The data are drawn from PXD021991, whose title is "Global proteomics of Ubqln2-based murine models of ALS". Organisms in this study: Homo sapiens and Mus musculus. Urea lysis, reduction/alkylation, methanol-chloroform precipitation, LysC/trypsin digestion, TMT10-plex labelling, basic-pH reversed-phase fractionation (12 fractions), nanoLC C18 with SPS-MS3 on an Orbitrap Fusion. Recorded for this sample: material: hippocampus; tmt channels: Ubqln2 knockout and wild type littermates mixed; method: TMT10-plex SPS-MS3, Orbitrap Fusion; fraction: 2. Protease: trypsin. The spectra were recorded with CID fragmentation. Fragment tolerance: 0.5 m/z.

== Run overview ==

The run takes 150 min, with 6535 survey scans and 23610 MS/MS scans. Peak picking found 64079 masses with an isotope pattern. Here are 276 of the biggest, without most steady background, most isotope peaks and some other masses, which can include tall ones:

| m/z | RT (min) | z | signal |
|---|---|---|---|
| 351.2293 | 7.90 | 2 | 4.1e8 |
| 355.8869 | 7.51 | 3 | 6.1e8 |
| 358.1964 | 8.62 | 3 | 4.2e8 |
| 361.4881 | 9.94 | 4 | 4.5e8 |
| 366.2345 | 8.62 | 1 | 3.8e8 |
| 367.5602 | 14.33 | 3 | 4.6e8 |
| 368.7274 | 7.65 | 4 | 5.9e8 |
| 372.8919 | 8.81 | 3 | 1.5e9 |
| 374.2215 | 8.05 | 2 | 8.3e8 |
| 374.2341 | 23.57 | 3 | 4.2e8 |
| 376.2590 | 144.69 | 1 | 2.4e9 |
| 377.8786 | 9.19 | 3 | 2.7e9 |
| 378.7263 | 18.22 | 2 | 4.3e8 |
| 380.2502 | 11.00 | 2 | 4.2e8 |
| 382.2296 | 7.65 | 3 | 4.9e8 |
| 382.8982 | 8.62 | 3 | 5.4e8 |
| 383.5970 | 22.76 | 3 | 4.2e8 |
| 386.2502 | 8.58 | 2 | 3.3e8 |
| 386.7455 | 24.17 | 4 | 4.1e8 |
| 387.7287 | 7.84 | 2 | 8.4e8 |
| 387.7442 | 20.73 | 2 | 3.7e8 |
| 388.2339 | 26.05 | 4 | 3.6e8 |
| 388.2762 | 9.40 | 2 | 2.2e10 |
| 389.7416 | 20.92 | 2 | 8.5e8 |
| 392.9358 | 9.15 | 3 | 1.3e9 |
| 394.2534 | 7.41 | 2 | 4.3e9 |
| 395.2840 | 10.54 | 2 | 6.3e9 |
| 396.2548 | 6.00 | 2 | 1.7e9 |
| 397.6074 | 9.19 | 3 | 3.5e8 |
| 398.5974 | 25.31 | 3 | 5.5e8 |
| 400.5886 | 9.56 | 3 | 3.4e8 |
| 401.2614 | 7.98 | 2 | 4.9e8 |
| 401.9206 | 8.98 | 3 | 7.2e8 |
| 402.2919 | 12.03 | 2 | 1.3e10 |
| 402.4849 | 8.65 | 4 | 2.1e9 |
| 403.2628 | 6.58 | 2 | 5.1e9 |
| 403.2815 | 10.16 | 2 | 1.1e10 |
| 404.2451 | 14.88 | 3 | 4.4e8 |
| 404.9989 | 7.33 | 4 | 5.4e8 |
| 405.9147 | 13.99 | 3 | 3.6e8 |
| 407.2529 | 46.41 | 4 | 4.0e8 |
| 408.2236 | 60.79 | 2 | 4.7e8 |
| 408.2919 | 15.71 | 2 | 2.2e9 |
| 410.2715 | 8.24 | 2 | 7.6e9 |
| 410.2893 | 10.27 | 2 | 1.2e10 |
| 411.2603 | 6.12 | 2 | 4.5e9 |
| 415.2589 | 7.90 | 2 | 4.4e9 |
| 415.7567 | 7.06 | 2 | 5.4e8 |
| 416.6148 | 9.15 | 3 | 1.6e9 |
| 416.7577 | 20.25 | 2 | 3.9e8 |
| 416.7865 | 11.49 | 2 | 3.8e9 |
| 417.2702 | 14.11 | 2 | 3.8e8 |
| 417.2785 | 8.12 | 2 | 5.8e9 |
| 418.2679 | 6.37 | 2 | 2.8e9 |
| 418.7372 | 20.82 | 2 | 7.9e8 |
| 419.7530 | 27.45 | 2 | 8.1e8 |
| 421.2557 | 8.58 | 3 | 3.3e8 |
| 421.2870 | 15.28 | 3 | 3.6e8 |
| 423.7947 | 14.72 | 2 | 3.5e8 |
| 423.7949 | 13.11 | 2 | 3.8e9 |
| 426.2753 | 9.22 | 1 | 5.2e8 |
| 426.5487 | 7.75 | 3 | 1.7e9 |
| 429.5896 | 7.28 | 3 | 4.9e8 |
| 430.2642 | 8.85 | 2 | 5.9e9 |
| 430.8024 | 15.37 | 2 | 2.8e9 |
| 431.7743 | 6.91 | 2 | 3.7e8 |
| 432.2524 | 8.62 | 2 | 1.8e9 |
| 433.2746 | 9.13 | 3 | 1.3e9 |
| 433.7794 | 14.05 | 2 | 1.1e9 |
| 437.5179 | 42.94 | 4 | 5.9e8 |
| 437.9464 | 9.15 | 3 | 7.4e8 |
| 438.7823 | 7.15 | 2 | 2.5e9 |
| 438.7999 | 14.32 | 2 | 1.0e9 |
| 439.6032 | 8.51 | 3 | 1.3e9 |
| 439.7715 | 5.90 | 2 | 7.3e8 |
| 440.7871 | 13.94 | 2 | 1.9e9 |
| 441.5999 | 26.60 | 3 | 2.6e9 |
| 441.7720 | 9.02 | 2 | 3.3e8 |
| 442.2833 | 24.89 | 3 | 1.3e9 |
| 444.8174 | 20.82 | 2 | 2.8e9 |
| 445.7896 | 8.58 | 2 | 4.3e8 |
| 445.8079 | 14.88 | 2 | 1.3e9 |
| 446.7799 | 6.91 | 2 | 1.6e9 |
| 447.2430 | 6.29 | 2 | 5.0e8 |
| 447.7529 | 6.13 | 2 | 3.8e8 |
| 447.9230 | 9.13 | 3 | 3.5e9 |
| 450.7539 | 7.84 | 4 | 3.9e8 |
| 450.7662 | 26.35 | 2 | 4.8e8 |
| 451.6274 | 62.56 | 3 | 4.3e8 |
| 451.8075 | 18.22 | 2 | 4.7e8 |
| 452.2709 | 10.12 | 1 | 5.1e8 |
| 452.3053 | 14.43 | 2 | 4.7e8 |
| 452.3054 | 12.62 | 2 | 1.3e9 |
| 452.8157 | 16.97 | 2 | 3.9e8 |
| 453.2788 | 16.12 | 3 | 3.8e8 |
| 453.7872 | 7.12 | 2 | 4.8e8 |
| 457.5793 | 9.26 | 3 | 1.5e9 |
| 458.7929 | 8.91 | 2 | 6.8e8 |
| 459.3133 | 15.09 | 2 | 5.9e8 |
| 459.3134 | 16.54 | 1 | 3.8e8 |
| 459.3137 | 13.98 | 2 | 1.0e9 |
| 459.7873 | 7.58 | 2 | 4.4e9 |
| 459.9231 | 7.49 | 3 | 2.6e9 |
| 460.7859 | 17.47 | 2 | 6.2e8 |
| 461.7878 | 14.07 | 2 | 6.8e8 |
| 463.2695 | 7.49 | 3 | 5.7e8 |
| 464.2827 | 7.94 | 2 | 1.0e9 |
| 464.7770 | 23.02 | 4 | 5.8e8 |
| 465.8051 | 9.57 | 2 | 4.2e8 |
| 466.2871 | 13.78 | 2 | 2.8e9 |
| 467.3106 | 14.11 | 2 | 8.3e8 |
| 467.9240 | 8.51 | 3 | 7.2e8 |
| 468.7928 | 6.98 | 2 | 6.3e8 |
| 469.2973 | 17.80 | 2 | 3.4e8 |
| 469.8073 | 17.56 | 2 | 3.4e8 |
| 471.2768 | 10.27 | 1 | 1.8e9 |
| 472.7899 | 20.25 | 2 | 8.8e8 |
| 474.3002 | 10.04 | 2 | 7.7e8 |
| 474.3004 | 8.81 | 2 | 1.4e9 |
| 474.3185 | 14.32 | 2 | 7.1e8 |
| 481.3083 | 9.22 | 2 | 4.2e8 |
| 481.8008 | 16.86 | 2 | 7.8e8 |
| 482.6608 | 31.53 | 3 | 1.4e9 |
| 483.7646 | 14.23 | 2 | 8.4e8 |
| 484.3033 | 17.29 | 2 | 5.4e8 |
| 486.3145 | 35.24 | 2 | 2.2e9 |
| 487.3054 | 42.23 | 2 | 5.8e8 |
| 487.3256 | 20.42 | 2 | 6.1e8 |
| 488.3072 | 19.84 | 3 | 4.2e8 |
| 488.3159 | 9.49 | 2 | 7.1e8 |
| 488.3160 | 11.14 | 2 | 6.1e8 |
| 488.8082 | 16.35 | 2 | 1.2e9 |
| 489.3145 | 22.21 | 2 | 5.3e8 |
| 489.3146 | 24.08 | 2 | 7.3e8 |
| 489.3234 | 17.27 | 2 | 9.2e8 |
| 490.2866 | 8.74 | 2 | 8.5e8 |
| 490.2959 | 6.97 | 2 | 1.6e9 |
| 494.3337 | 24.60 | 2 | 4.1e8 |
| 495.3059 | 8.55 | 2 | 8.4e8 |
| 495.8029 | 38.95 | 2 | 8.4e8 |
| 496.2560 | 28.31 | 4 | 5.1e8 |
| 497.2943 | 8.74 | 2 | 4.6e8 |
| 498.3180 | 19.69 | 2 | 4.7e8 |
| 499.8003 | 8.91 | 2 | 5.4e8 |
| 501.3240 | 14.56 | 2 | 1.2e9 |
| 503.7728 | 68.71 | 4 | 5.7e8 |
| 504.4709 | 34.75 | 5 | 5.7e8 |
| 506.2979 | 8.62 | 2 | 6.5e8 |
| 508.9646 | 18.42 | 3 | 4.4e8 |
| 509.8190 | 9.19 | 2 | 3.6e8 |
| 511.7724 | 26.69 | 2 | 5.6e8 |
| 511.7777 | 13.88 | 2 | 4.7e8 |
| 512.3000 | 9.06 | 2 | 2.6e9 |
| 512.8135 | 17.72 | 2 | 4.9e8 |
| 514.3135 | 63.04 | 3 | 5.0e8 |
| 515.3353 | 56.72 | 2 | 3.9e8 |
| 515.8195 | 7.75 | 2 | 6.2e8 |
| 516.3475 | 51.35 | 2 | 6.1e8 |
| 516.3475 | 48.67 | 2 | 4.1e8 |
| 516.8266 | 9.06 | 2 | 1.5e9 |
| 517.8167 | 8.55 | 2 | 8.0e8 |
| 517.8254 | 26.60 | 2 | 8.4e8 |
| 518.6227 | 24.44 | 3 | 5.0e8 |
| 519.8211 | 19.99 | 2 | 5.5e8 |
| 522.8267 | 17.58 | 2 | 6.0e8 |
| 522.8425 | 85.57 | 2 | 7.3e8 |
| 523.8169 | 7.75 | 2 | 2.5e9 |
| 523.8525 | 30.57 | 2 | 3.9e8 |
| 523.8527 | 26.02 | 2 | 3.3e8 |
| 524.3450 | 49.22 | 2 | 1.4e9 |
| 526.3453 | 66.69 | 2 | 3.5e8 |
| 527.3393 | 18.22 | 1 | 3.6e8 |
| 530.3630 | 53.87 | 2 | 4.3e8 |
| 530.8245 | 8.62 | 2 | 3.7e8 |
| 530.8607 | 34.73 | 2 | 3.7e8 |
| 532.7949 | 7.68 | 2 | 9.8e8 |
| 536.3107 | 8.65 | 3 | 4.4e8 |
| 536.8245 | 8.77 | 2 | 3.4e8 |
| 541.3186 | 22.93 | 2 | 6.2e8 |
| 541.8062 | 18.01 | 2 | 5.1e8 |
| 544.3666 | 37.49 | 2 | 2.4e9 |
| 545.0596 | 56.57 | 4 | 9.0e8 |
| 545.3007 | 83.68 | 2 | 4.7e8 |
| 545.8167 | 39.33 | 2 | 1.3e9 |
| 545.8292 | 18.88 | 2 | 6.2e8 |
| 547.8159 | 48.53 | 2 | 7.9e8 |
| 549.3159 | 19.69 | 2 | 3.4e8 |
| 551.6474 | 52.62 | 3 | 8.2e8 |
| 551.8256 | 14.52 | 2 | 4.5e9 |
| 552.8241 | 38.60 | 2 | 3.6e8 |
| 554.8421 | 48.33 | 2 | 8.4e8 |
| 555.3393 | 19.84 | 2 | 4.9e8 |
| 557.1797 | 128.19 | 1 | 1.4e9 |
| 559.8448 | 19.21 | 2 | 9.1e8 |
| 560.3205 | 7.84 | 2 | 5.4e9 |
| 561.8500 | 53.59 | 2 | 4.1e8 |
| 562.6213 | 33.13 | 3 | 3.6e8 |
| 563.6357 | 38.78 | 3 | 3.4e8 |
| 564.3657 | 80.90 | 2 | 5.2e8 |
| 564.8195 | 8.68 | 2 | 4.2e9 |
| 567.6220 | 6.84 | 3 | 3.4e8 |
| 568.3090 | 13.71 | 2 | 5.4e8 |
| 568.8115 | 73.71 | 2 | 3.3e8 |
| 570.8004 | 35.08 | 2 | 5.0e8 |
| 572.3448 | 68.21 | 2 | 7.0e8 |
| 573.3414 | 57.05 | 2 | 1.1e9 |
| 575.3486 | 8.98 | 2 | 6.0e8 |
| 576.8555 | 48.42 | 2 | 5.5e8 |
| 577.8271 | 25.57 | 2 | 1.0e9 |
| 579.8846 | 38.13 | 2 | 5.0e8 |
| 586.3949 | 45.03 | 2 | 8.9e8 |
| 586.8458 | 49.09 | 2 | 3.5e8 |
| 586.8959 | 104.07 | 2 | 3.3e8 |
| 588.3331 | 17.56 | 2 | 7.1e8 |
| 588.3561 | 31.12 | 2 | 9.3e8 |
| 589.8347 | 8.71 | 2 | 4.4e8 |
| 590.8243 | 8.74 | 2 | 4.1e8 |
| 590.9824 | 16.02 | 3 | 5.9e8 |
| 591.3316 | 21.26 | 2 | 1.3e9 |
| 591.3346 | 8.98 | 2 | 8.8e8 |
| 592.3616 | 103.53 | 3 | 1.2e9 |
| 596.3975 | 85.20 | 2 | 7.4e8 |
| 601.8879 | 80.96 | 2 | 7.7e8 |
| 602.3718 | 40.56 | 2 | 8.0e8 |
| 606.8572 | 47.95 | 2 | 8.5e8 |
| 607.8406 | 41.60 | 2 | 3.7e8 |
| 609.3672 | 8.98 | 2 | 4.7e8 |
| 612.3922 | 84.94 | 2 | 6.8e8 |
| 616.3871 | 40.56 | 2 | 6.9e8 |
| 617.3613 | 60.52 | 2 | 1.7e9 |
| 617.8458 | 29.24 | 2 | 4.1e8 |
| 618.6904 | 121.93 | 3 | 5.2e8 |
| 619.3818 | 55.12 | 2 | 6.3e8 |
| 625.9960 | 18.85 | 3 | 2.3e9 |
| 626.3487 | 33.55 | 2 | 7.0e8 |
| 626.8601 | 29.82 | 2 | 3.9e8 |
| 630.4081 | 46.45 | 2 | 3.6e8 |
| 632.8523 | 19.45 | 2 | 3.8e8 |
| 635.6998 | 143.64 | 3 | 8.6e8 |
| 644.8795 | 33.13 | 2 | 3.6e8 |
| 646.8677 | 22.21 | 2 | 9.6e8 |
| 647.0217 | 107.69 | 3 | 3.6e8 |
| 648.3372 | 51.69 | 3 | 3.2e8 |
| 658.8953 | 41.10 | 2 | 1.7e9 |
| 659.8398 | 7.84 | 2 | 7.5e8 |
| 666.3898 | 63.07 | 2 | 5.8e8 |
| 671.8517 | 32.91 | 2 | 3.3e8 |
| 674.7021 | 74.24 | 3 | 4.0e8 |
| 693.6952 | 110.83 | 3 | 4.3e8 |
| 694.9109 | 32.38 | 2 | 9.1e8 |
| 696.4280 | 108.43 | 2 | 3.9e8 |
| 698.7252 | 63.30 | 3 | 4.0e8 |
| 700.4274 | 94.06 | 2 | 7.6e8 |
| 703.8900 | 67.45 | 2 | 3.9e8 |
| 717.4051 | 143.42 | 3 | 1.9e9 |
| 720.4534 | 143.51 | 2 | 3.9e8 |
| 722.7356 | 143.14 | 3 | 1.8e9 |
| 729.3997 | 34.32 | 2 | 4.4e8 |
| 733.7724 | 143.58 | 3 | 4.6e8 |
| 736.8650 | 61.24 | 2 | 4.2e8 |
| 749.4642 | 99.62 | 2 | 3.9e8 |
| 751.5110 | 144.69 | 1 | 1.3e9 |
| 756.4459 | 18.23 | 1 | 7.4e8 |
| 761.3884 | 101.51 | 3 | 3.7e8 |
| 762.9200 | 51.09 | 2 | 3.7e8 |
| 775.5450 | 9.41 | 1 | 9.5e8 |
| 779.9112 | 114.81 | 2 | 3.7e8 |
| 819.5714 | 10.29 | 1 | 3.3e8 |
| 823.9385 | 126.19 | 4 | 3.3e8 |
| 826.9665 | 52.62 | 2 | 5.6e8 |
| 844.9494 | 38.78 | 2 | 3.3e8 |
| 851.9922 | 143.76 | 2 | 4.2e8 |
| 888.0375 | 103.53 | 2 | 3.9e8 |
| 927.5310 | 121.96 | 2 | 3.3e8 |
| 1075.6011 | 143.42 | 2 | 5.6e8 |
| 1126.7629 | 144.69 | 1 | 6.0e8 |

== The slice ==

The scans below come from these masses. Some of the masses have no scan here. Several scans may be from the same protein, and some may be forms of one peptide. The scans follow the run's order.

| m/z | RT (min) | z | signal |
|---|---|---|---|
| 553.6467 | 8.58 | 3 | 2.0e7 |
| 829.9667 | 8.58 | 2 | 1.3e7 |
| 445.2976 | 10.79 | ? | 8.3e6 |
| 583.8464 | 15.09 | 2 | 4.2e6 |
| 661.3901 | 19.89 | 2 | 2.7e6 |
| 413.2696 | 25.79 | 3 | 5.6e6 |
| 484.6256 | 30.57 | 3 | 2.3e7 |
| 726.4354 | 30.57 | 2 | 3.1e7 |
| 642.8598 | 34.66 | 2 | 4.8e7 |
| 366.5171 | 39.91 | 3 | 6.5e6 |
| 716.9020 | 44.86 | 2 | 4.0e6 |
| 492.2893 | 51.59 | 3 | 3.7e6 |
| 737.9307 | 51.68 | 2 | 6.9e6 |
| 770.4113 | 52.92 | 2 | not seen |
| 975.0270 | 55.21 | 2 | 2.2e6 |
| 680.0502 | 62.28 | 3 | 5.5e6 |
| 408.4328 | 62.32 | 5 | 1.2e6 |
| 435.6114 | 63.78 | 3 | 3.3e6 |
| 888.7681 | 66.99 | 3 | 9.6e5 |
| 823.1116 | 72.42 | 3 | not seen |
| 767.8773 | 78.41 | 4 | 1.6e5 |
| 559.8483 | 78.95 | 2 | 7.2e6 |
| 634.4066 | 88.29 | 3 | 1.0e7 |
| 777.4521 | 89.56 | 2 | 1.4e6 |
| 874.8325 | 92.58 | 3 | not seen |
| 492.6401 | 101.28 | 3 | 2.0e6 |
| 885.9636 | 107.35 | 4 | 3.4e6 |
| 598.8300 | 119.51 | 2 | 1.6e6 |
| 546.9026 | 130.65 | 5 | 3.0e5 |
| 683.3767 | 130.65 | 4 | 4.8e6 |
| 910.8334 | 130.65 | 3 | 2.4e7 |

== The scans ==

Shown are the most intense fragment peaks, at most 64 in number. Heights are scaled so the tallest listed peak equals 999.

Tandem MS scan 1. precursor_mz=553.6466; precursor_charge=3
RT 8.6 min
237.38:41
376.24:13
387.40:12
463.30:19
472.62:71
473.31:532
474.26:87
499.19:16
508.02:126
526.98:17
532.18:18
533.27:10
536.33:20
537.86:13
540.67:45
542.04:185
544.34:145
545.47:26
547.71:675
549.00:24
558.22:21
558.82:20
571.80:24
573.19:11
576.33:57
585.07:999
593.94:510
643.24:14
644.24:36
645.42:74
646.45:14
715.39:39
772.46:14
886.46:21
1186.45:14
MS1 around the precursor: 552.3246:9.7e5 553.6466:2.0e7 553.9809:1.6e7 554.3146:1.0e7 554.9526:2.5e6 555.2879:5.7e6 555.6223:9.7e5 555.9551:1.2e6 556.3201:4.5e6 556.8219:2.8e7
Assignment: (+229.16)-GQGTAAGNQTAPK(+229.16) 0.99
Source protein: FK506-binding protein 15 (Fkbp15, Q6P9Q6)
Fragment ions: [(585.07, "b11-H2O++"), (547.71, "p-H2O+++"), (473.31, "y2"), (593.94, "b11++"), (544.34, "y3"), (508.02, "b9++"), (474.26, "y2 isotope"), (645.42, "y4"), (472.62, "y7++"), (237.38, "y2++"), (715.39, "b6"), (644.24, "b5"), (545.47, "y3 isotope"), (558.22, "b10++"), (886.46, "b8"), (646.45, "y4 isotope"), (772.46, "b7"), (376.24, "y1")]

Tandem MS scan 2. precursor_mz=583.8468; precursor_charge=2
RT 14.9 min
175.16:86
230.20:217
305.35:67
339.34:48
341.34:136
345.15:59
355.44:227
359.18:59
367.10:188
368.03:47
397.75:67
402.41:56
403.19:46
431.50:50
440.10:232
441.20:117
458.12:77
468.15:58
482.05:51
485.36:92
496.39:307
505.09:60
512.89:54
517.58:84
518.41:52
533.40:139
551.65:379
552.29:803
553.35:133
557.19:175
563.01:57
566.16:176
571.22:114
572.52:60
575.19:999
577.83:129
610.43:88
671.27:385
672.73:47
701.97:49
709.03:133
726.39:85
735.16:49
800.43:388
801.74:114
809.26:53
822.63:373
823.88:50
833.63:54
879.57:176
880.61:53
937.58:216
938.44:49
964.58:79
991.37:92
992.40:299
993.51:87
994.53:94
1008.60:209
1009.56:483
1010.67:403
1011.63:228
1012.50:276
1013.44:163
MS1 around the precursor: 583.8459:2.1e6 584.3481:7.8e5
Assignment: (+229.16)-HENVIGIR 0.99
Source protein: Mitogen-activated protein kinase 3 (Mapk3, Q63844)
Fragment ions: [(575.19, "p-H2O++"), (800.43, "y7"), (671.27, "y6"), (822.63, "b5"), (496.39, "b2"), (992.40, "b7"), (367.10, "b1"), (879.57, "b6"), (557.19, "y5"), (610.43, "b3"), (993.51, "b7 isotope"), (175.16, "y1"), (964.58, "a7"), (458.12, "y4"), (345.15, "y3"), (468.15, "a2"), (880.61, "b6 isotope"), (339.34, "a1"), (368.03, "b1 isotope")]

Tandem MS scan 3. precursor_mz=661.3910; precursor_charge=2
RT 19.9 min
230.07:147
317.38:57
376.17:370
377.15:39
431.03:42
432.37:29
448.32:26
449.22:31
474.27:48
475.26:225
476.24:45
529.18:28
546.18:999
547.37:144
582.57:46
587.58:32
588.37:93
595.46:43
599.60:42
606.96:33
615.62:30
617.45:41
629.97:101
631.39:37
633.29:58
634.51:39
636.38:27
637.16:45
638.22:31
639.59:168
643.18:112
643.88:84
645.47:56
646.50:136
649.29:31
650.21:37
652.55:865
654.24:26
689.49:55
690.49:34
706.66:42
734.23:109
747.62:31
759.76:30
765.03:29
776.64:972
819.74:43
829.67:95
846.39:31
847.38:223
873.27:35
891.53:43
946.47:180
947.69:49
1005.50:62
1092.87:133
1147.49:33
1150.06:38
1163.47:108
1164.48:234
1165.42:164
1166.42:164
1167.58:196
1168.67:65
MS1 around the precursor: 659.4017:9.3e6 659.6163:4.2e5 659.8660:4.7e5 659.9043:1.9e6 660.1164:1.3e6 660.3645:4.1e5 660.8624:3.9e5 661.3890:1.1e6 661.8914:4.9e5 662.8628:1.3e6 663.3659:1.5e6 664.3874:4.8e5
Assignment: (+229.16)-SNDSTIVK(+229.16) 0.99
Source protein: Dedicator of cytokinesis protein 10 (Dock10, Q8BZN6)
Fragment ions: [(546.18, "b3"), (776.64, "y5"), (652.55, "p-H2O++"), (376.17, "y1"), (475.26, "y2"), (847.38, "b6"), (946.47, "b7"), (547.37, "b3 isotope"), (734.23, "b5"), (588.37, "y3"), (1005.50, "y7"), (633.29, "b4"), (689.49, "y4"), (476.24, "y2 isotope"), (891.53, "y6"), (377.15, "y1 isotope"), (529.18, "b3-NH3")]

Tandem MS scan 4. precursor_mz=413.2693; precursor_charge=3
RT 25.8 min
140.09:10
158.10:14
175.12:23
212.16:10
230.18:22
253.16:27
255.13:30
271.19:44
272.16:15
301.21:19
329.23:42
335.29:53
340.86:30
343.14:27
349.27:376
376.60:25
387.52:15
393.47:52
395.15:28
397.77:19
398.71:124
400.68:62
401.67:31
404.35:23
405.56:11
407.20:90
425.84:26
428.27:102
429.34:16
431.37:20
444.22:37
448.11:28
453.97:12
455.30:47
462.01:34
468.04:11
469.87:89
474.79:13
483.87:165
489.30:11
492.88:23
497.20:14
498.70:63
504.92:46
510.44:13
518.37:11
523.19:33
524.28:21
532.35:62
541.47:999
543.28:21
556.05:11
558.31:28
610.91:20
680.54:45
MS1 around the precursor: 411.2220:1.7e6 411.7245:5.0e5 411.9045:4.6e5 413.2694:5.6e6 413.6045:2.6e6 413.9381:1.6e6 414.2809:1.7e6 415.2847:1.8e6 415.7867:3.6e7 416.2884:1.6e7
Assignment: (+229.16)-VVLRPTAPR 0.99
Source protein: Complement C4-B (C4b, P01029)
Fragment ions: [(541.47, "b3"), (349.27, "y6++ or b4++"), (483.87, "b7++"), (428.27, "b2"), (407.20, "p-H2O+++"), (532.35, "b8++"), (455.30, "y8++"), (329.23, "b1"), (444.22, "y4"), (255.13, "y2-NH3"), (343.14, "y3"), (175.12, "y1"), (429.34, "b2 isotope")]

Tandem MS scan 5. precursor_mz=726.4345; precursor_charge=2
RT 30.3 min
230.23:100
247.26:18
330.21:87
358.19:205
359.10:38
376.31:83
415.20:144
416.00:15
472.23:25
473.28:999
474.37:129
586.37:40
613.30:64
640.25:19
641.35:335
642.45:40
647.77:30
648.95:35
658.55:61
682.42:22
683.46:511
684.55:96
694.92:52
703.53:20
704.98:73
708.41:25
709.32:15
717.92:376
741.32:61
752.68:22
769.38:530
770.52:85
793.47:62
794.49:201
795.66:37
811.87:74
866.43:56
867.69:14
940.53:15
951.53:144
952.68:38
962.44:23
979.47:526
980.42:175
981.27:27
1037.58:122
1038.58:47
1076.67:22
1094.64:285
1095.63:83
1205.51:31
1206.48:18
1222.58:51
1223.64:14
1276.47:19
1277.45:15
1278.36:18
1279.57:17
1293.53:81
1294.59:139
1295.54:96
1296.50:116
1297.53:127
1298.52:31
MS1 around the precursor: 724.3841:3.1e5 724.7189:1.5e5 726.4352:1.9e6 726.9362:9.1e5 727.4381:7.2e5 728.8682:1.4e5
Assignment: (+229.16)-QGPEQPLPK(+229.16) 0.99
Source protein: Tectonin beta-propeller repeat-containing protein 1 (Tecpr1, Q80VP0)
Fragment ions: [(473.28, "y2"), (769.38, "b5"), (979.47, "b7"), (683.46, "y4"), (641.35, "b4"), (1094.64, "y8"), (358.19, "b1"), (794.49, "y5-NH3"), (980.42, "b7 isotope"), (951.53, "a7"), (415.20, "b2"), (474.37, "y2 isotope"), (1037.58, "y7"), (684.55, "y4 isotope"), (330.21, "a1"), (770.52, "b5 isotope"), (376.31, "y1"), (1095.63, "y8 isotope"), (613.30, "a4"), (793.47, "y5-H2O"), (741.32, "a5"), (866.43, "b6"), (1038.58, "y7 isotope"), (586.37, "y3"), (642.45, "b4 isotope"), (359.10, "b1 isotope"), (795.66, "y5-NH3 isotope"), (962.44, "b7-NH3")]

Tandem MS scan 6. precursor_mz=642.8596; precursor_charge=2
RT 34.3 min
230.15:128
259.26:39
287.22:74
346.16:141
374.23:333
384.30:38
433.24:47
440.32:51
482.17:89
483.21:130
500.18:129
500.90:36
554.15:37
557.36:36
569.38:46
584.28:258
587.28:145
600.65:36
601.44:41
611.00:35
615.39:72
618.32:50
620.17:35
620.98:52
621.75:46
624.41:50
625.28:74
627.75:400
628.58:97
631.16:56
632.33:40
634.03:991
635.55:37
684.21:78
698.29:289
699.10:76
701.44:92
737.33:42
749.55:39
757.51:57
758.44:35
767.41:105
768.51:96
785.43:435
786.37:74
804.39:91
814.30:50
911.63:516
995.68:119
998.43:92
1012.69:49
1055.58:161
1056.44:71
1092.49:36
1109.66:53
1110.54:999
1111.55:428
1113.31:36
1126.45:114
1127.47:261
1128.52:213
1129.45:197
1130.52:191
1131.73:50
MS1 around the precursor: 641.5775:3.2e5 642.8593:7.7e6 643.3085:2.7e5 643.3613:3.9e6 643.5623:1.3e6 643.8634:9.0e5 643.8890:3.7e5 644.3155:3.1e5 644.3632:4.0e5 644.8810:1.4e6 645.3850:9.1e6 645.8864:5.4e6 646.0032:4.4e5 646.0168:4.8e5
Assignment: (+229.16)-GSPLNSPLDR 0.99
Source protein: Protein phosphatase 1 regulatory subunit 29 (Elfn2, Q68FM6)
Fragment ions: [(1110.54, "b9"), (634.03, "p-H2O++"), (911.63, "y8"), (785.43, "b6"), (1111.55, "b9 isotope"), (374.23, "b2"), (698.29, "b5"), (584.28, "b4"), (587.28, "y5"), (346.16, "a2"), (483.21, "y4-NH3"), (500.18, "y4"), (995.68, "b8"), (767.41, "b6-H2O"), (998.43, "y9"), (701.44, "y6"), (482.17, "y4-H2O"), (684.21, "y6-NH3"), (699.10, "b5 isotope"), (786.37, "b6 isotope"), (287.22, "b1"), (814.30, "y7"), (569.38, "y5-H2O"), (259.26, "a1"), (1092.49, "b9-H2O")]

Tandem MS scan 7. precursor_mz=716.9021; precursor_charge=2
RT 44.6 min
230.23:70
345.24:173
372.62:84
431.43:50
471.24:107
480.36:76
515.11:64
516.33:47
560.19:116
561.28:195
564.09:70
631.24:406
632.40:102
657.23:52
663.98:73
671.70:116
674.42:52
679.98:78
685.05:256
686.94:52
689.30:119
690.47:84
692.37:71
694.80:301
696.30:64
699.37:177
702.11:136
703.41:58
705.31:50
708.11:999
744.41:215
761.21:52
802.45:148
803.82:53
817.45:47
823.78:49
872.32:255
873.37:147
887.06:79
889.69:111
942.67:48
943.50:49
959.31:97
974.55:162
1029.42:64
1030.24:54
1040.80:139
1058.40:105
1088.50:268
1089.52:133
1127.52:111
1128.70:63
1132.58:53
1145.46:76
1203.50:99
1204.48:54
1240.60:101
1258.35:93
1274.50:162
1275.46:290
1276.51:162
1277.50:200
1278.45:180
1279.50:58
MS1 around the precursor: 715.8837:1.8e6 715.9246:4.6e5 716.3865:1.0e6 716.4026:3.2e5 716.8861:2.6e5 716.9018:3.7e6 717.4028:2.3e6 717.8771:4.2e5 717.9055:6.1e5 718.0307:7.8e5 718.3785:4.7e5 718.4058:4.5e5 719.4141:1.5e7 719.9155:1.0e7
Assignment: (+229.16)-N(+0.98)NTALQSVSLR 0.95
Source protein: Rho guanine nucleotide exchange factor 2 (Arhgef2, Q60875)
Fragment ions: [(708.11, "p-H2O++"), (631.24, "b4"), (1088.50, "y10"), (872.32, "b6"), (744.41, "b5"), (561.28, "y5"), (345.24, "b1 or y6++"), (974.55, "y9"), (802.45, "y7"), (1089.52, "y10 isotope"), (689.30, "y6"), (560.19, "b3"), (1127.52, "b9-H2O"), (1058.40, "b8"), (632.40, "b4 isotope"), (1240.60, "b10-H2O"), (959.31, "b7"), (1145.46, "b9"), (1128.70, "b9-H2O isotope")]

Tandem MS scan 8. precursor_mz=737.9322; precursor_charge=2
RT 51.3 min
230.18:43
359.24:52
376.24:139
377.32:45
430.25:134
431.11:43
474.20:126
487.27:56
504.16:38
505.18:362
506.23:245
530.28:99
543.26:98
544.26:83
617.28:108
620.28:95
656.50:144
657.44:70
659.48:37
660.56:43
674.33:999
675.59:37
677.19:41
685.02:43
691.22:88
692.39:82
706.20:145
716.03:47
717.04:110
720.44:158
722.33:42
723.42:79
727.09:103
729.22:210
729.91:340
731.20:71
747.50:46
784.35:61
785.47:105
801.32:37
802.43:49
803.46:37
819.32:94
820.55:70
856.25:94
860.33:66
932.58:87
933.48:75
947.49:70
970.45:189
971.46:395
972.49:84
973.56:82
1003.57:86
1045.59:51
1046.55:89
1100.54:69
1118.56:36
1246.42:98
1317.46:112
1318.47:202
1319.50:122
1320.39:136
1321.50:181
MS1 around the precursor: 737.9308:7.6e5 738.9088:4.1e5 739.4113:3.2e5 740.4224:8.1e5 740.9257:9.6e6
Assignment: (+229.16)-AELLQADEK(+229.16) 0.99
Source protein: Equilibrative nucleoside transporter 2 (Slc29a2, Q61672)
Fragment ions: [(674.33, "y4-NH3"), (505.18, "y2"), (729.91, "p-NH3++"), (970.45, "b7"), (656.50, "b4"), (376.24, "y1"), (430.25, "b2"), (543.26, "b3"), (620.28, "y3"), (819.32, "y5"), (691.22, "y4"), (932.58, "y6"), (657.44, "b4 isotope"), (784.35, "b5"), (487.27, "y2-H2O"), (359.24, "y1-NH3"), (1045.59, "y7"), (802.43, "y5-NH3"), (377.32, "y1 isotope"), (431.11, "b2 isotope"), (801.32, "y5-H2O")]

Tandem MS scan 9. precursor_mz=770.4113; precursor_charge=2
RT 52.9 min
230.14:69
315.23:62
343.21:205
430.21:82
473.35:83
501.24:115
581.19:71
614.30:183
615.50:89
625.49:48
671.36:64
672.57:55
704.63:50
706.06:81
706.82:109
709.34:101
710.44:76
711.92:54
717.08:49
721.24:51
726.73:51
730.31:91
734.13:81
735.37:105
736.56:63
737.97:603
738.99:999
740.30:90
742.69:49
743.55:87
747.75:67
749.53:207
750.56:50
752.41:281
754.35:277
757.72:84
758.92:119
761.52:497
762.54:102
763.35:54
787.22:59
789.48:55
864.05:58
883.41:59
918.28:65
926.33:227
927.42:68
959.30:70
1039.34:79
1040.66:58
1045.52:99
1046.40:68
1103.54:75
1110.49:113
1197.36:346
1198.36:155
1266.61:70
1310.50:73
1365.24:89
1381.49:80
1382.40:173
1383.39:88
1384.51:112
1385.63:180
Assignment: (+229.16)-LSALGC(+57.02)QSGYVR 0.99
Source protein: KICSTOR complex protein kaptin (Kptn, Q8VCX6)
Fragment ions: [(761.52, "p-H2O++"), (1197.36, "y11"), (926.33, "y8"), (343.21, "b1"), (614.30, "b4"), (1198.36, "y11 isotope"), (501.24, "b3"), (1110.49, "y10"), (709.34, "y6"), (615.50, "b4 isotope"), (473.35, "a3"), (430.21, "b2"), (1039.34, "y9"), (1103.54, "b9"), (581.19, "y5"), (1266.61, "b10"), (959.30, "b7"), (927.42, "y8 isotope"), (671.36, "b5"), (315.23, "a1")]

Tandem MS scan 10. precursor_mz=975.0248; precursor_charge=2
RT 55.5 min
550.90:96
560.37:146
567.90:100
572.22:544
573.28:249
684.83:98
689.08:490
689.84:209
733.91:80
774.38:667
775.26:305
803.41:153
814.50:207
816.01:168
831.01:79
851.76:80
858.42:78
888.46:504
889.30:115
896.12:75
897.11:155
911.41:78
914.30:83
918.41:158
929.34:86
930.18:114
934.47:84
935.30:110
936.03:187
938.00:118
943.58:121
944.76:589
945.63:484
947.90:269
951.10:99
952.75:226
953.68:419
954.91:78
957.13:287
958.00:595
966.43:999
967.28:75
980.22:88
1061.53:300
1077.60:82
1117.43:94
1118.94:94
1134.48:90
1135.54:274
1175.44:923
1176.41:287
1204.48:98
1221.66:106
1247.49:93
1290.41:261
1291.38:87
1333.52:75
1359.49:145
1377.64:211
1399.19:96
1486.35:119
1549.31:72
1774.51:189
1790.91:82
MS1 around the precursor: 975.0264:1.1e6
Assignment: (+229.16)-AVC(+57.02)VN(+0.98)GTEPQLSSK(+229.16) 0.99
Source protein: Serine/threonine-protein kinase STK11 (Stk11, Q9WTK7)
Fragment ions: [(966.43, "p-H2O++"), (1175.44, "y9"), (774.38, "b5"), (888.46, "y6"), (775.26, "b5 isotope"), (1061.53, "b8"), (1176.41, "y9 isotope"), (1290.41, "y10"), (814.50, "b6-NH3"), (816.01, "y13-H2O++"), (803.41, "a6"), (560.37, "b3"), (889.30, "y6 isotope"), (550.90, "y8-H2O++"), (1291.38, "y10 isotope"), (914.30, "b7-H2O")]

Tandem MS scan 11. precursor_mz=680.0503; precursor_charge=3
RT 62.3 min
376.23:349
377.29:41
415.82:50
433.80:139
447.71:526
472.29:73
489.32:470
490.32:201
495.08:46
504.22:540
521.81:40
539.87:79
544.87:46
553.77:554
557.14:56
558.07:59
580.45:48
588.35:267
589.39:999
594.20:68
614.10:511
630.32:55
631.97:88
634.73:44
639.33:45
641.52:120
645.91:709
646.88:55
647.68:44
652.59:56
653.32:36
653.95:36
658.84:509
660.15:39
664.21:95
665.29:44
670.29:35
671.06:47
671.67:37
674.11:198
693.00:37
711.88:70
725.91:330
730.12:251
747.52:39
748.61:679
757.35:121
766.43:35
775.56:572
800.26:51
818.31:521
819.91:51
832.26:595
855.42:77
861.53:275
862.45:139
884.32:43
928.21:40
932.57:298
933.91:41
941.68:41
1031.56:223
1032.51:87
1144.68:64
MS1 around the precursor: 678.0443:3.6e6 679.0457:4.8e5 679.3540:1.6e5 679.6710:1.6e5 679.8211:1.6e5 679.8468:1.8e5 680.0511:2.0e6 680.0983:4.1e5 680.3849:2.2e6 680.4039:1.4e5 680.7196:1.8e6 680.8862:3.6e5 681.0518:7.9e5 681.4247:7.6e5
Assignment: (+229.16)-EM(+15.99)GGHHIVALC(+57.02)VLK(+229.16) 0.98
Source protein: Hypoxanthine-guanine phosphoribosyltransferase (Hprt1, P00493)
Fragment ions: [(589.39, "b9++"), (645.91, "b10++"), (748.61, "y4"), (832.26, "b13++"), (775.56, "b12++"), (553.77, "b8++"), (504.22, "b7++"), (447.71, "b6++"), (489.32, "y2"), (376.23, "y1"), (725.91, "b11++"), (932.57, "y6"), (861.53, "y5"), (588.35, "y3"), (730.12, "y11-NH3++"), (1031.56, "y7"), (490.32, "y2 isotope"), (674.11, "p-H2O+++"), (862.45, "y5 isotope"), (757.35, "b5"), (641.52, "y9++"), (1032.51, "y7 isotope"), (472.29, "y2-NH3"), (1144.68, "y8"), (377.29, "y1 isotope")]

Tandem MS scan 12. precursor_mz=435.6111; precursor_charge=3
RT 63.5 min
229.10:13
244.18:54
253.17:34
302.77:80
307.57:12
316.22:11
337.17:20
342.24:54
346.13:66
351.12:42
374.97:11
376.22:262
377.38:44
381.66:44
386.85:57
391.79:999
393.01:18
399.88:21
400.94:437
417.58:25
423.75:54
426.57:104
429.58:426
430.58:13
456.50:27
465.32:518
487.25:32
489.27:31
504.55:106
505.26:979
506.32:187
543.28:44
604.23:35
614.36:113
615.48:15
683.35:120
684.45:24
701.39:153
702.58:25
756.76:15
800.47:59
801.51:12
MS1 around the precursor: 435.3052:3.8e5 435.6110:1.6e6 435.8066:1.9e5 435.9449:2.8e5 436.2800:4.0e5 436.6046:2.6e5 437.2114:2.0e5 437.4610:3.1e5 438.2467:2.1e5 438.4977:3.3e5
Assignment: (+229.16)-SLIASVEK(+229.16) 0.99
Source protein: Cullin-4B (Cul4b, A2A432)
Fragment ions: [(391.79, "b6-H2O++"), (505.26, "y2"), (465.32, "b7++"), (400.94, "b6++"), (429.58, "p-H2O+++"), (376.22, "y1"), (506.32, "y2 isotope"), (701.39, "b5"), (683.35, "b5-H2O"), (614.36, "b4"), (302.77, "y3++"), (346.13, "y4++"), (800.47, "b6"), (342.24, "b5-H2O++"), (543.28, "b3"), (377.38, "y1 isotope"), (381.66, "y5++"), (351.12, "b5++"), (604.23, "y3"), (253.17, "y2++"), (487.25, "y2-H2O"), (702.58, "b5 isotope"), (684.45, "b5-H2O isotope"), (615.48, "b4 isotope"), (801.51, "b6 isotope")]

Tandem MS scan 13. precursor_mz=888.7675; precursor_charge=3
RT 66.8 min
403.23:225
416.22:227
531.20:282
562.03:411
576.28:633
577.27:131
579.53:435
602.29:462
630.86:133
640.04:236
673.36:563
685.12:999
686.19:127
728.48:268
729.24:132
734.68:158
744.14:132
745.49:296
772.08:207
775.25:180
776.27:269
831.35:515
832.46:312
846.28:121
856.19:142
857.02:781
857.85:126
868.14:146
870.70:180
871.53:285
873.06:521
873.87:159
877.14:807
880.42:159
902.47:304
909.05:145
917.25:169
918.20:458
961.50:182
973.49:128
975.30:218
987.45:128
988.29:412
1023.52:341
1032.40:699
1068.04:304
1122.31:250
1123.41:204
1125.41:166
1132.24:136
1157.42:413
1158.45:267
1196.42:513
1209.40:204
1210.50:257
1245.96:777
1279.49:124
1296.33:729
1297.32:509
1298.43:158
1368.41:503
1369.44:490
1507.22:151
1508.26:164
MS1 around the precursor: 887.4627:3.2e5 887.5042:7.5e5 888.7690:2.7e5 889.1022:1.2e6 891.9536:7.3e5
Assignment: (+229.16)-SVC(+57.02)PGTSGFSSPNPSAASAAAQEVR 0.99
Source protein: Cullin-4B (Cul4b, A2A432)
Fragment ions: [(685.12, "y14++"), (1245.96, "b24++"), (1296.33, "b11"), (1032.40, "b20++"), (576.28, "b3"), (673.36, "y6 or b4"), (873.06, "b16-H2O++"), (831.35, "y8 or b6"), (1196.42, "b23++"), (1297.32, "b11 isotope"), (1368.41, "y14"), (1369.44, "y14 isotope"), (602.29, "y5"), (918.20, "b7"), (579.53, "y12++"), (1157.42, "y12"), (902.47, "y9"), (745.49, "b13-H2O++"), (531.20, "y4"), (728.48, "y15++"), (1158.45, "y12 isotope"), (1122.31, "b9 or b22-H2O++"), (416.22, "b2"), (403.23, "y3"), (975.30, "b8"), (772.08, "y16++"), (1209.40, "b10"), (917.25, "y19++ or b17++"), (1125.41, "y23++"), (744.14, "y7"), (577.27, "b3 isotope"), (973.49, "y10"), (987.45, "b19-H2O++ or y21-H2O++"), (846.28, "b15++")]

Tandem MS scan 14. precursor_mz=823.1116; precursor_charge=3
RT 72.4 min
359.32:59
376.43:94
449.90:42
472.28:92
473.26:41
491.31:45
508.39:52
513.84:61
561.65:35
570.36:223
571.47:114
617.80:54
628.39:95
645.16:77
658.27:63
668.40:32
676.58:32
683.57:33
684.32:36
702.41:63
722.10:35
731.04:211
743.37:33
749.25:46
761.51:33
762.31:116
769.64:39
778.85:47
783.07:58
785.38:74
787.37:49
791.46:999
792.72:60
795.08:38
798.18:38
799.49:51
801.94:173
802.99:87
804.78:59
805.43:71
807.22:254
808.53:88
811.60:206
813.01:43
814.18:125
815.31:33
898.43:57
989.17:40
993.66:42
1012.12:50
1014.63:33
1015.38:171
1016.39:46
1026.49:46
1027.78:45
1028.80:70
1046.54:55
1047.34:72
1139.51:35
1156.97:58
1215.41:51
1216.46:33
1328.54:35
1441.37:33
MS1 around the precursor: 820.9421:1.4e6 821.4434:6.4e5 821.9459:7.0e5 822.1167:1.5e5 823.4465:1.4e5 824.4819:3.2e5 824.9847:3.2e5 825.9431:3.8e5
Assignment: (+229.16)-SEAQGPVQILTVGQSDHDK(+229.16) 0.99
Source protein: Tubby protein (Tub, P50586)
Fragment ions: [(570.36, "b9++"), (1015.38, "y7"), (628.39, "y3"), (376.43, "y1"), (785.38, "y12++"), (702.41, "b5"), (359.32, "y1-NH3"), (898.43, "b7"), (1046.54, "b18++"), (799.49, "b6"), (1016.39, "y7 isotope"), (1026.49, "b8"), (491.31, "y2"), (989.17, "b17++"), (684.32, "b5-H2O"), (1139.51, "b9"), (743.37, "y4")]

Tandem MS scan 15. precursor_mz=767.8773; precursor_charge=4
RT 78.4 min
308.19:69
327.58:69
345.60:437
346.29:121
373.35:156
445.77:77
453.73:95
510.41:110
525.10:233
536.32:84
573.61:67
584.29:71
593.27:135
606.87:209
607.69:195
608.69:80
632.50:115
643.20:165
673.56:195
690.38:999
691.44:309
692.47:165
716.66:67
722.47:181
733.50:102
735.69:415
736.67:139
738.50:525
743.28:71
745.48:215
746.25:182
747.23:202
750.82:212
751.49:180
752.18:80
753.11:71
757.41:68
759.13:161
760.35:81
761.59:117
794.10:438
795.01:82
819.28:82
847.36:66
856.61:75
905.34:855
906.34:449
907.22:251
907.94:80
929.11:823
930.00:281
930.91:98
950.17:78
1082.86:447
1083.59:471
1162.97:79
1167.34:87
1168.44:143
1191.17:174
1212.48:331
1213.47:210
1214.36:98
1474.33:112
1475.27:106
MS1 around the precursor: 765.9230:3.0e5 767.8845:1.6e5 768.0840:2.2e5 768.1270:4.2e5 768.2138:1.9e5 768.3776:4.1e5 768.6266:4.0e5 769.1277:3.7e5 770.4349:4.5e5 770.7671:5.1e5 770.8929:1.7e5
Assignment: (+229.16)-GGAGC(+57.02)IC(+57.02)PPLPC(+57.02)QQEPVQAEPGC(+57.02)K(+229.16) 0.90
Source protein: Somatostatin receptor type 4 (Sstr4, P49660)
Fragment ions: [(690.38, "y4"), (905.34, "b7"), (929.11, "y14++"), (906.34, "b7 isotope"), (1082.86, "y17++"), (345.60, "y4++"), (735.69, "b12++"), (1212.48, "b10"), (691.44, "y4 isotope"), (745.48, "b6"), (1213.47, "b10 isotope"), (606.87, "b10++"), (593.27, "y3"), (632.50, "b5"), (536.32, "y2"), (819.28, "y5"), (1162.97, "y18++"), (445.77, "y6++")]

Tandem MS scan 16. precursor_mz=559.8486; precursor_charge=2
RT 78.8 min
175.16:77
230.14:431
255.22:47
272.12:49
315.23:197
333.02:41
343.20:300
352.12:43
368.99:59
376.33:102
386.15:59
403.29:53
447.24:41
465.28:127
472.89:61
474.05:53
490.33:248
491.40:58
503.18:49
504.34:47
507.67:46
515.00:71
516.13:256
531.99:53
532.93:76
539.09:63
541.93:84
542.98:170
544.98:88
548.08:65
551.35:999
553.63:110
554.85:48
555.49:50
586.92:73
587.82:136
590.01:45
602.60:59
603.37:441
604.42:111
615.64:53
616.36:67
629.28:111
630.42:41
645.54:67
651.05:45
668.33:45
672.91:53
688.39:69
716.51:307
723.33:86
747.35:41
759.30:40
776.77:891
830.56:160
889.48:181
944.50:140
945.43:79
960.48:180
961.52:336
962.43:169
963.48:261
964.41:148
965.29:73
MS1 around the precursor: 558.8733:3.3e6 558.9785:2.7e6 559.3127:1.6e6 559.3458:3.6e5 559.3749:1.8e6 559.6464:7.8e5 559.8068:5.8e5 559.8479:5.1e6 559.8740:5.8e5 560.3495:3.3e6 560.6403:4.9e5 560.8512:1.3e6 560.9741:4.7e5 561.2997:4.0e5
Assignment: (+229.16)-LFIGGLNR 0.95
Source protein: RNA-binding motif protein, Y chromosome, family 1 member B (RBMY1B, A6NDE4, Homo sapiens) (or a close relative)
Fragment ions: [(603.37, "b3"), (230.14, "y4++"), (343.20, "b1"), (516.13, "y5"), (490.33, "b2"), (315.23, "a1"), (830.56, "b6"), (944.50, "b7"), (629.28, "y6"), (604.42, "b3 isotope"), (945.43, "b7 isotope"), (175.16, "y1"), (491.40, "b2 isotope"), (272.12, "y2-NH3"), (630.42, "y6 isotope"), (759.30, "y7-NH3")]

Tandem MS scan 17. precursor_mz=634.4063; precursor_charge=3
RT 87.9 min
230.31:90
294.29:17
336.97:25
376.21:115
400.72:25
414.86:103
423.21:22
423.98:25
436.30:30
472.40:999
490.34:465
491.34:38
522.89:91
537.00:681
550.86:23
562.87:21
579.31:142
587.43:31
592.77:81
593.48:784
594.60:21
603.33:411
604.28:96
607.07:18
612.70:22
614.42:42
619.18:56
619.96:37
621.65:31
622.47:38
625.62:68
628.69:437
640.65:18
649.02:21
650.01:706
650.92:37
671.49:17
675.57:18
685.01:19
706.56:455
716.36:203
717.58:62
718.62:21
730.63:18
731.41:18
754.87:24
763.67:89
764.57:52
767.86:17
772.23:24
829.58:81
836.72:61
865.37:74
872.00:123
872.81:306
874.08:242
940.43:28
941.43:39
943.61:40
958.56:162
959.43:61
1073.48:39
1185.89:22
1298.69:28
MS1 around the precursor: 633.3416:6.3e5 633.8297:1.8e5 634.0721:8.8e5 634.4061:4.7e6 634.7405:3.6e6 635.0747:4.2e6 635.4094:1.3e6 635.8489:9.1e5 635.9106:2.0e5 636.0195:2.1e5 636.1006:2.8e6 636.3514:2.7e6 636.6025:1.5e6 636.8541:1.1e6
Assignment: (+229.16)-K(+229.16)LQDELLLNK(+229.16) 0.99
Source protein: Liprin-alpha-3 (Ppfia3, P60469)
Fragment ions: [(472.40, "b4++"), (593.48, "b6++"), (650.01, "b7++"), (537.00, "b5++"), (490.34, "y2"), (706.56, "b8++"), (628.69, "p-H2O+++"), (603.33, "y3"), (716.36, "y4"), (958.56, "y6"), (376.21, "y1"), (414.86, "b3++"), (604.28, "y3 isotope"), (763.67, "b9++"), (829.58, "y5"), (959.43, "y6 isotope"), (943.61, "b4"), (1073.48, "y7"), (491.34, "y2 isotope"), (587.43, "b1"), (1298.69, "b7"), (649.02, "y9-H2O++")]

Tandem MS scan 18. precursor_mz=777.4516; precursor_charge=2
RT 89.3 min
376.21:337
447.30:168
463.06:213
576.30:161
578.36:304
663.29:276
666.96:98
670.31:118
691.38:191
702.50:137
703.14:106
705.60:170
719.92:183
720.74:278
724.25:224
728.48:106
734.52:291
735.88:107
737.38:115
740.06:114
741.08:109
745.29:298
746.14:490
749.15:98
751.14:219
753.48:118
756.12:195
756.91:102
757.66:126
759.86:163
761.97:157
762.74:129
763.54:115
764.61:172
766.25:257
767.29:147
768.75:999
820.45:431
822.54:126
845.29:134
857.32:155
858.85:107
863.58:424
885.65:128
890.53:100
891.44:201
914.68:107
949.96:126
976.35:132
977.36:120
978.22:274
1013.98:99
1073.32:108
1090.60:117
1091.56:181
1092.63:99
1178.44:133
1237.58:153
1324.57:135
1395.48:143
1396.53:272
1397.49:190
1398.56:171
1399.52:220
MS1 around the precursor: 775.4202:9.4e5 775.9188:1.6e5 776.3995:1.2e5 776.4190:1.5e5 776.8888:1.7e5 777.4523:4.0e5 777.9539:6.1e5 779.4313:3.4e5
Assignment: (+229.16)-SFNLEASLSK(+229.16) 0.99
Source protein: Vacuolar protein sorting-associated protein 8 homolog (Vps8, Q0P5W1)
Fragment ions: [(768.75, "p-H2O++"), (820.45, "b5"), (863.58, "y6"), (376.21, "y1"), (578.36, "b3"), (734.52, "y5"), (663.29, "y4 or a4"), (891.44, "b6"), (691.38, "b4"), (1091.56, "b8"), (576.30, "y3"), (1237.58, "y9"), (1178.44, "b9"), (1090.60, "y8"), (1092.63, "b8 isotope")]

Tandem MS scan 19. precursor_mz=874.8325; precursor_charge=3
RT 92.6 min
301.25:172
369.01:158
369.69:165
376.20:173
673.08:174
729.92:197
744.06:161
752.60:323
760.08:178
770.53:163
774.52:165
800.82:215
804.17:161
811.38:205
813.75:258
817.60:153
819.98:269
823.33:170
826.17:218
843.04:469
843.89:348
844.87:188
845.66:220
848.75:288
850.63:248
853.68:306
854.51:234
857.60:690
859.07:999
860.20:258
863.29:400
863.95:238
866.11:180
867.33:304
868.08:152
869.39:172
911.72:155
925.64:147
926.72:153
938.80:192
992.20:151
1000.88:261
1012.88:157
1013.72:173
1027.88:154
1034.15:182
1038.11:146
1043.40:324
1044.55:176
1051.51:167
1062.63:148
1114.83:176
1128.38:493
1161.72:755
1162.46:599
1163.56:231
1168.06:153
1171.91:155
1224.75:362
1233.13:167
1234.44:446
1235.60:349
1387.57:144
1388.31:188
Assignment: (+229.16)-APILQDC(+57.02)GSLNGTQIVK(+229.16)PPR 0.60
Source protein: Mediator of DNA damage checkpoint protein 1 (Mdc1, Q5PSV9), if the peptide is right
Fragment ions: [(1161.72, "y19++"), (843.04, "b14++"), (1224.75, "y9"), (752.60, "b5"), (867.33, "b6"), (938.80, "y6"), (301.25, "b1"), (369.01, "y3")]

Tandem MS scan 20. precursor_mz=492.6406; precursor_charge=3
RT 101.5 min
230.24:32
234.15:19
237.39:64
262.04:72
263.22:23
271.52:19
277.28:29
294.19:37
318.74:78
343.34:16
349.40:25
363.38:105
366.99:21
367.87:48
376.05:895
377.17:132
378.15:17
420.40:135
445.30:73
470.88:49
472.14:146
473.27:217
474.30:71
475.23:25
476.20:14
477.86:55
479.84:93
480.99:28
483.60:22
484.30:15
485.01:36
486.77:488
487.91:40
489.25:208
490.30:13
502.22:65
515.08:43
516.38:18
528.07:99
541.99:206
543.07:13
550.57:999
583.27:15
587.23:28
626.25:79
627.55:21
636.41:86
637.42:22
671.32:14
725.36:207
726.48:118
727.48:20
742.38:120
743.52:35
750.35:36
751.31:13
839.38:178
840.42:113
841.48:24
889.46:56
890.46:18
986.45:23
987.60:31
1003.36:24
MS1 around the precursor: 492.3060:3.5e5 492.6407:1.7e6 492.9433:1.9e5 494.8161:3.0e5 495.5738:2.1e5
Assignment: (+229.16)-IEPGVNFLK(+229.16) selected as M+1 0.90 or (+229.16)-GSVFLRNPK(+229.16) 0.05
More than one sequence is compatible with the scan.
Source protein: Vesicular integral-membrane protein VIP36 (Lman2, Q9DBH5)
Fragment ions, taking the likeliest candidate: [(550.57, "b8++"), (376.05, "y1 or y4++"), (489.25, "y2"), (725.36, "b5"), (839.38, "b6"), (472.14, "b2"), (420.40, "b6++"), (726.48, "b5 isotope"), (840.42, "b6 isotope"), (363.38, "b5++"), (636.41, "y3"), (626.25, "b4"), (318.74, "y3++"), (502.22, "y7++"), (889.46, "y6-NH3"), (750.35, "y4"), (986.45, "b7"), (637.42, "y3 isotope"), (890.46, "y6-NH3 isotope"), (490.30, "y2 isotope"), (751.31, "y4 isotope")]

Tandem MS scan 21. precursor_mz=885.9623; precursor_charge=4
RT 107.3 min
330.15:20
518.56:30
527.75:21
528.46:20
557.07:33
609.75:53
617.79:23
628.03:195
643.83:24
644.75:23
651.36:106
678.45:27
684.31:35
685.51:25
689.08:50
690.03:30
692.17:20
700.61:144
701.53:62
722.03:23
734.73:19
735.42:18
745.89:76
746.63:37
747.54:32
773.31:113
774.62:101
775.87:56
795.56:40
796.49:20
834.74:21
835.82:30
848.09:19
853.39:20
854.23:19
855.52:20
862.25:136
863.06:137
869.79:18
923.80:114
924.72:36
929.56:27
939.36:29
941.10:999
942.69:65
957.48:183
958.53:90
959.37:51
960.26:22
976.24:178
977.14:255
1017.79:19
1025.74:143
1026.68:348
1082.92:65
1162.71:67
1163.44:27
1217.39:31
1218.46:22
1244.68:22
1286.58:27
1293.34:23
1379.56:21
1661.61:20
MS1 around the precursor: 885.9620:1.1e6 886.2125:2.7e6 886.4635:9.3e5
Assignment: (+229.16)-VVETDPSPYC(+57.02)IVAPDTVIHC(+57.02)EGEPIK(+229.16)R(+0.98) 0.80
Source protein: Transitional endoplasmic reticulum ATPase (Vcp, Q01853), if the peptide is right
Fragment ions: [(941.10, "y14++"), (628.03, "y14+++"), (957.48, "b7"), (976.24, "y15++"), (1025.74, "y16++"), (862.25, "y20+++"), (923.80, "y22+++"), (773.31, "b5"), (651.36, "y15+++"), (958.53, "b7 isotope"), (1082.92, "y17++"), (929.56, "y6"), (855.52, "y5-NH3")]

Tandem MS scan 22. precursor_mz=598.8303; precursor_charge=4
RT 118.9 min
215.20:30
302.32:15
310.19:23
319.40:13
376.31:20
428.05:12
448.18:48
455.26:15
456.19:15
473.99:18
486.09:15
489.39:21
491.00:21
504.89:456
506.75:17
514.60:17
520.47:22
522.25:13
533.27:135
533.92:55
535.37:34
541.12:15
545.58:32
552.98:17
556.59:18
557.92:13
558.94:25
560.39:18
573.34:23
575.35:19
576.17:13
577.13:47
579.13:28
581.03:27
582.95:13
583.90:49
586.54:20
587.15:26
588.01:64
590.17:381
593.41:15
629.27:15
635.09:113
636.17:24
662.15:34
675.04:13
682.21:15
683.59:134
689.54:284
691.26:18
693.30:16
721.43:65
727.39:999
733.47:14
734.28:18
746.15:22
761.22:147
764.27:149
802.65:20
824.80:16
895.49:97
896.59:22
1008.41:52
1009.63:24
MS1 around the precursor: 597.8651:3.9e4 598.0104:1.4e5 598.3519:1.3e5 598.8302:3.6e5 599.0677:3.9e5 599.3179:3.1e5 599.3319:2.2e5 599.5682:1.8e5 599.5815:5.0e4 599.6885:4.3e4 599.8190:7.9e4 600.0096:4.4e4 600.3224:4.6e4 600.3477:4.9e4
Assignment: no confident match

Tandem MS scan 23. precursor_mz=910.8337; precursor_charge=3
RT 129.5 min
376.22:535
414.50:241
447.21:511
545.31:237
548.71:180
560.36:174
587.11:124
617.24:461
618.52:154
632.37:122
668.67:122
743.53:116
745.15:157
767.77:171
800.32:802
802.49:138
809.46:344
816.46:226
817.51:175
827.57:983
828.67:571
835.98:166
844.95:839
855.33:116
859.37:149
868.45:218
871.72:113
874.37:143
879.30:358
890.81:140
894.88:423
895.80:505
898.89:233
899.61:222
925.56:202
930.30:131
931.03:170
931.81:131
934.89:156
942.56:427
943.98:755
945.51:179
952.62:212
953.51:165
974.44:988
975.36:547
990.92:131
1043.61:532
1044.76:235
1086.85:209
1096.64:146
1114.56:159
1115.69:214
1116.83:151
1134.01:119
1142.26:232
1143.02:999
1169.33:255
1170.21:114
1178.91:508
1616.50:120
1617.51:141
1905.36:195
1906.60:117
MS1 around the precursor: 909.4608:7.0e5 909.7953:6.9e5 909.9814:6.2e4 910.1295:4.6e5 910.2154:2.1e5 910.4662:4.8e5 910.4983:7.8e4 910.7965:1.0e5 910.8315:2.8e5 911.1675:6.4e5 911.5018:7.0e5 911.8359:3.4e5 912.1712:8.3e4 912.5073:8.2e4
Assignment: (+229.16)-ESVSLAGTPSDETLATDPLGLAK(+229.16) 0.99
Source protein: Liprin-alpha-3 (Ppfia3, P60469)
Fragment ions: [(1143.02, "y21++ or b21++"), (974.44, "b8"), (827.57, "y6"), (828.67, "y6 isotope"), (975.36, "b8 isotope"), (376.22, "y1"), (1043.61, "y8"), (447.21, "y2"), (617.24, "y4"), (942.56, "y7"), (894.88, "b16++"), (879.30, "y15++"), (1169.33, "b22-H2O++"), (414.50, "y6++"), (545.31, "b3"), (1044.76, "y8 isotope"), (816.46, "b6"), (952.62, "b17++"), (925.56, "y7-NH3"), (560.36, "y3"), (1114.56, "y9"), (1096.64, "y9-H2O"), (632.37, "b4"), (743.53, "b13-H2O++")]

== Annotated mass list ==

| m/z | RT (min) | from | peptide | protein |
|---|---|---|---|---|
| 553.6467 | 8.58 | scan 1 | (+229.16)-GQGTAAGNQTAPK(+229.16) | Fkbp15 |
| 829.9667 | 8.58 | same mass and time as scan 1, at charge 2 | (+229.16)-GQGTAAGNQTAPK(+229.16) | Fkbp15 |
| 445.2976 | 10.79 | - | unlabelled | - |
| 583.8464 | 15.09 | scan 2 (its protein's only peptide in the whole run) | (+229.16)-HENVIGIR | Mapk3 (rests on one peptide) |
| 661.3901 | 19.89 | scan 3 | (+229.16)-SNDSTIVK(+229.16) | Dock10 |
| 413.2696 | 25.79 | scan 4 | (+229.16)-VVLRPTAPR | C4b |
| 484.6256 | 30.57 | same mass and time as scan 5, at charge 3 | (+229.16)-QGPEQPLPK(+229.16) | Tecpr1 |
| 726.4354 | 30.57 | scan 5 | (+229.16)-QGPEQPLPK(+229.16) | Tecpr1 |
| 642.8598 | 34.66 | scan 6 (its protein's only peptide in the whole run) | (+229.16)-GSPLNSPLDR | Elfn2 (rests on one peptide) |
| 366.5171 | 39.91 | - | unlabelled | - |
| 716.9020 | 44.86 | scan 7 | (+229.16)-N(+0.98)NTALQSVSLR | Arhgef2 |
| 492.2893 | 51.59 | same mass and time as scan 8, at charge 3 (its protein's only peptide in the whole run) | (+229.16)-AELLQADEK(+229.16) | Slc29a2 (rests on one peptide) |
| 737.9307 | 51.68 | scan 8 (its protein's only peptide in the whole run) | (+229.16)-AELLQADEK(+229.16) | Slc29a2 (rests on one peptide) |
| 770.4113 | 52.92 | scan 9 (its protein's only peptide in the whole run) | (+229.16)-LSALGC(+57.02)QSGYVR | Kptn (rests on one peptide) |
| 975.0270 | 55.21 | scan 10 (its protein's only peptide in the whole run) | (+229.16)-AVC(+57.02)VN(+0.98)GTEPQLSSK(+229.16) | Stk11 (rests on one peptide) |
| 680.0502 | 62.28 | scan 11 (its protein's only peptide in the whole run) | (+229.16)-EM(+15.99)GGHHIVALC(+57.02)VLK(+229.16) | Hprt1 (rests on one peptide) |
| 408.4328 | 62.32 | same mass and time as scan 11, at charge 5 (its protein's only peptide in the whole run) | (+229.16)-EM(+15.99)GGHHIVALC(+57.02)VLK(+229.16) | Hprt1 (rests on one peptide) |
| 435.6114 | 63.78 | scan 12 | (+229.16)-SLIASVEK(+229.16) | Cul4b |
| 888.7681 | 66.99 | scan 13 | (+229.16)-SVC(+57.02)PGTSGFSSPNPSAASAAAQEVR | Cul4b |
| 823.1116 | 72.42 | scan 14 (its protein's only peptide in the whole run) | (+229.16)-SEAQGPVQILTVGQSDHDK(+229.16) | Tub (rests on one peptide) |
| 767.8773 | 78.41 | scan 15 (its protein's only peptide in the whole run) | (+229.16)-GGAGC(+57.02)IC(+57.02)PPLPC(+57.02)QQEPVQAEPGC(+57.02)K(+229.16) | Sstr4 (rests on one peptide) |
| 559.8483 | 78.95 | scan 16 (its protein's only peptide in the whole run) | (+229.16)-LFIGGLNR | RBMY1B (or a close relative) (rests on one peptide) |
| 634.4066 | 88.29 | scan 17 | (+229.16)-K(+229.16)LQDELLLNK(+229.16) | Ppfia3 |
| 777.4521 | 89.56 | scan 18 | (+229.16)-SFNLEASLSK(+229.16) | Vps8 |
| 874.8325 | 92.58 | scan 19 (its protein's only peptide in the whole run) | (+229.16)-APILQDC(+57.02)GSLNGTQIVK(+229.16)PPR (uncertain) | Mdc1, if the peptide is right (rests on one peptide) |
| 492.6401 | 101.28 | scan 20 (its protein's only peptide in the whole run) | (+229.16)-IEPGVNFLK(+229.16) selected as M+1 | Lman2 (rests on one peptide) |
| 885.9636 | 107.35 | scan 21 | (+229.16)-VVETDPSPYC(+57.02)IVAPDTVIHC(+57.02)EGEPIK(+229.16)R(+0.98) (uncertain) | Vcp, if the peptide is right |
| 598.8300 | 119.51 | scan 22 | unlabelled | - |
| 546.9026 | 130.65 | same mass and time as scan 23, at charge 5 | (+229.16)-ESVSLAGTPSDETLATDPLGLAK(+229.16) | Ppfia3 |
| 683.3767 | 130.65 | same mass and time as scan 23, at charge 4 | (+229.16)-ESVSLAGTPSDETLATDPLGLAK(+229.16) | Ppfia3 |
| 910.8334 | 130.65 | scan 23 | (+229.16)-ESVSLAGTPSDETLATDPLGLAK(+229.16) | Ppfia3 |

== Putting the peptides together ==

- Scans 12 and 13: 2 peptides of Cullin-4B (Cul4b, A2A432). These scans cover residues 72-96 and 496-503 of its 970 residues.
- Scans 17 and 23: 2 peptides of Liprin-alpha-3 (Ppfia3, P60469). These scans cover residues 471-480 and 785-807 of its 1194 residues.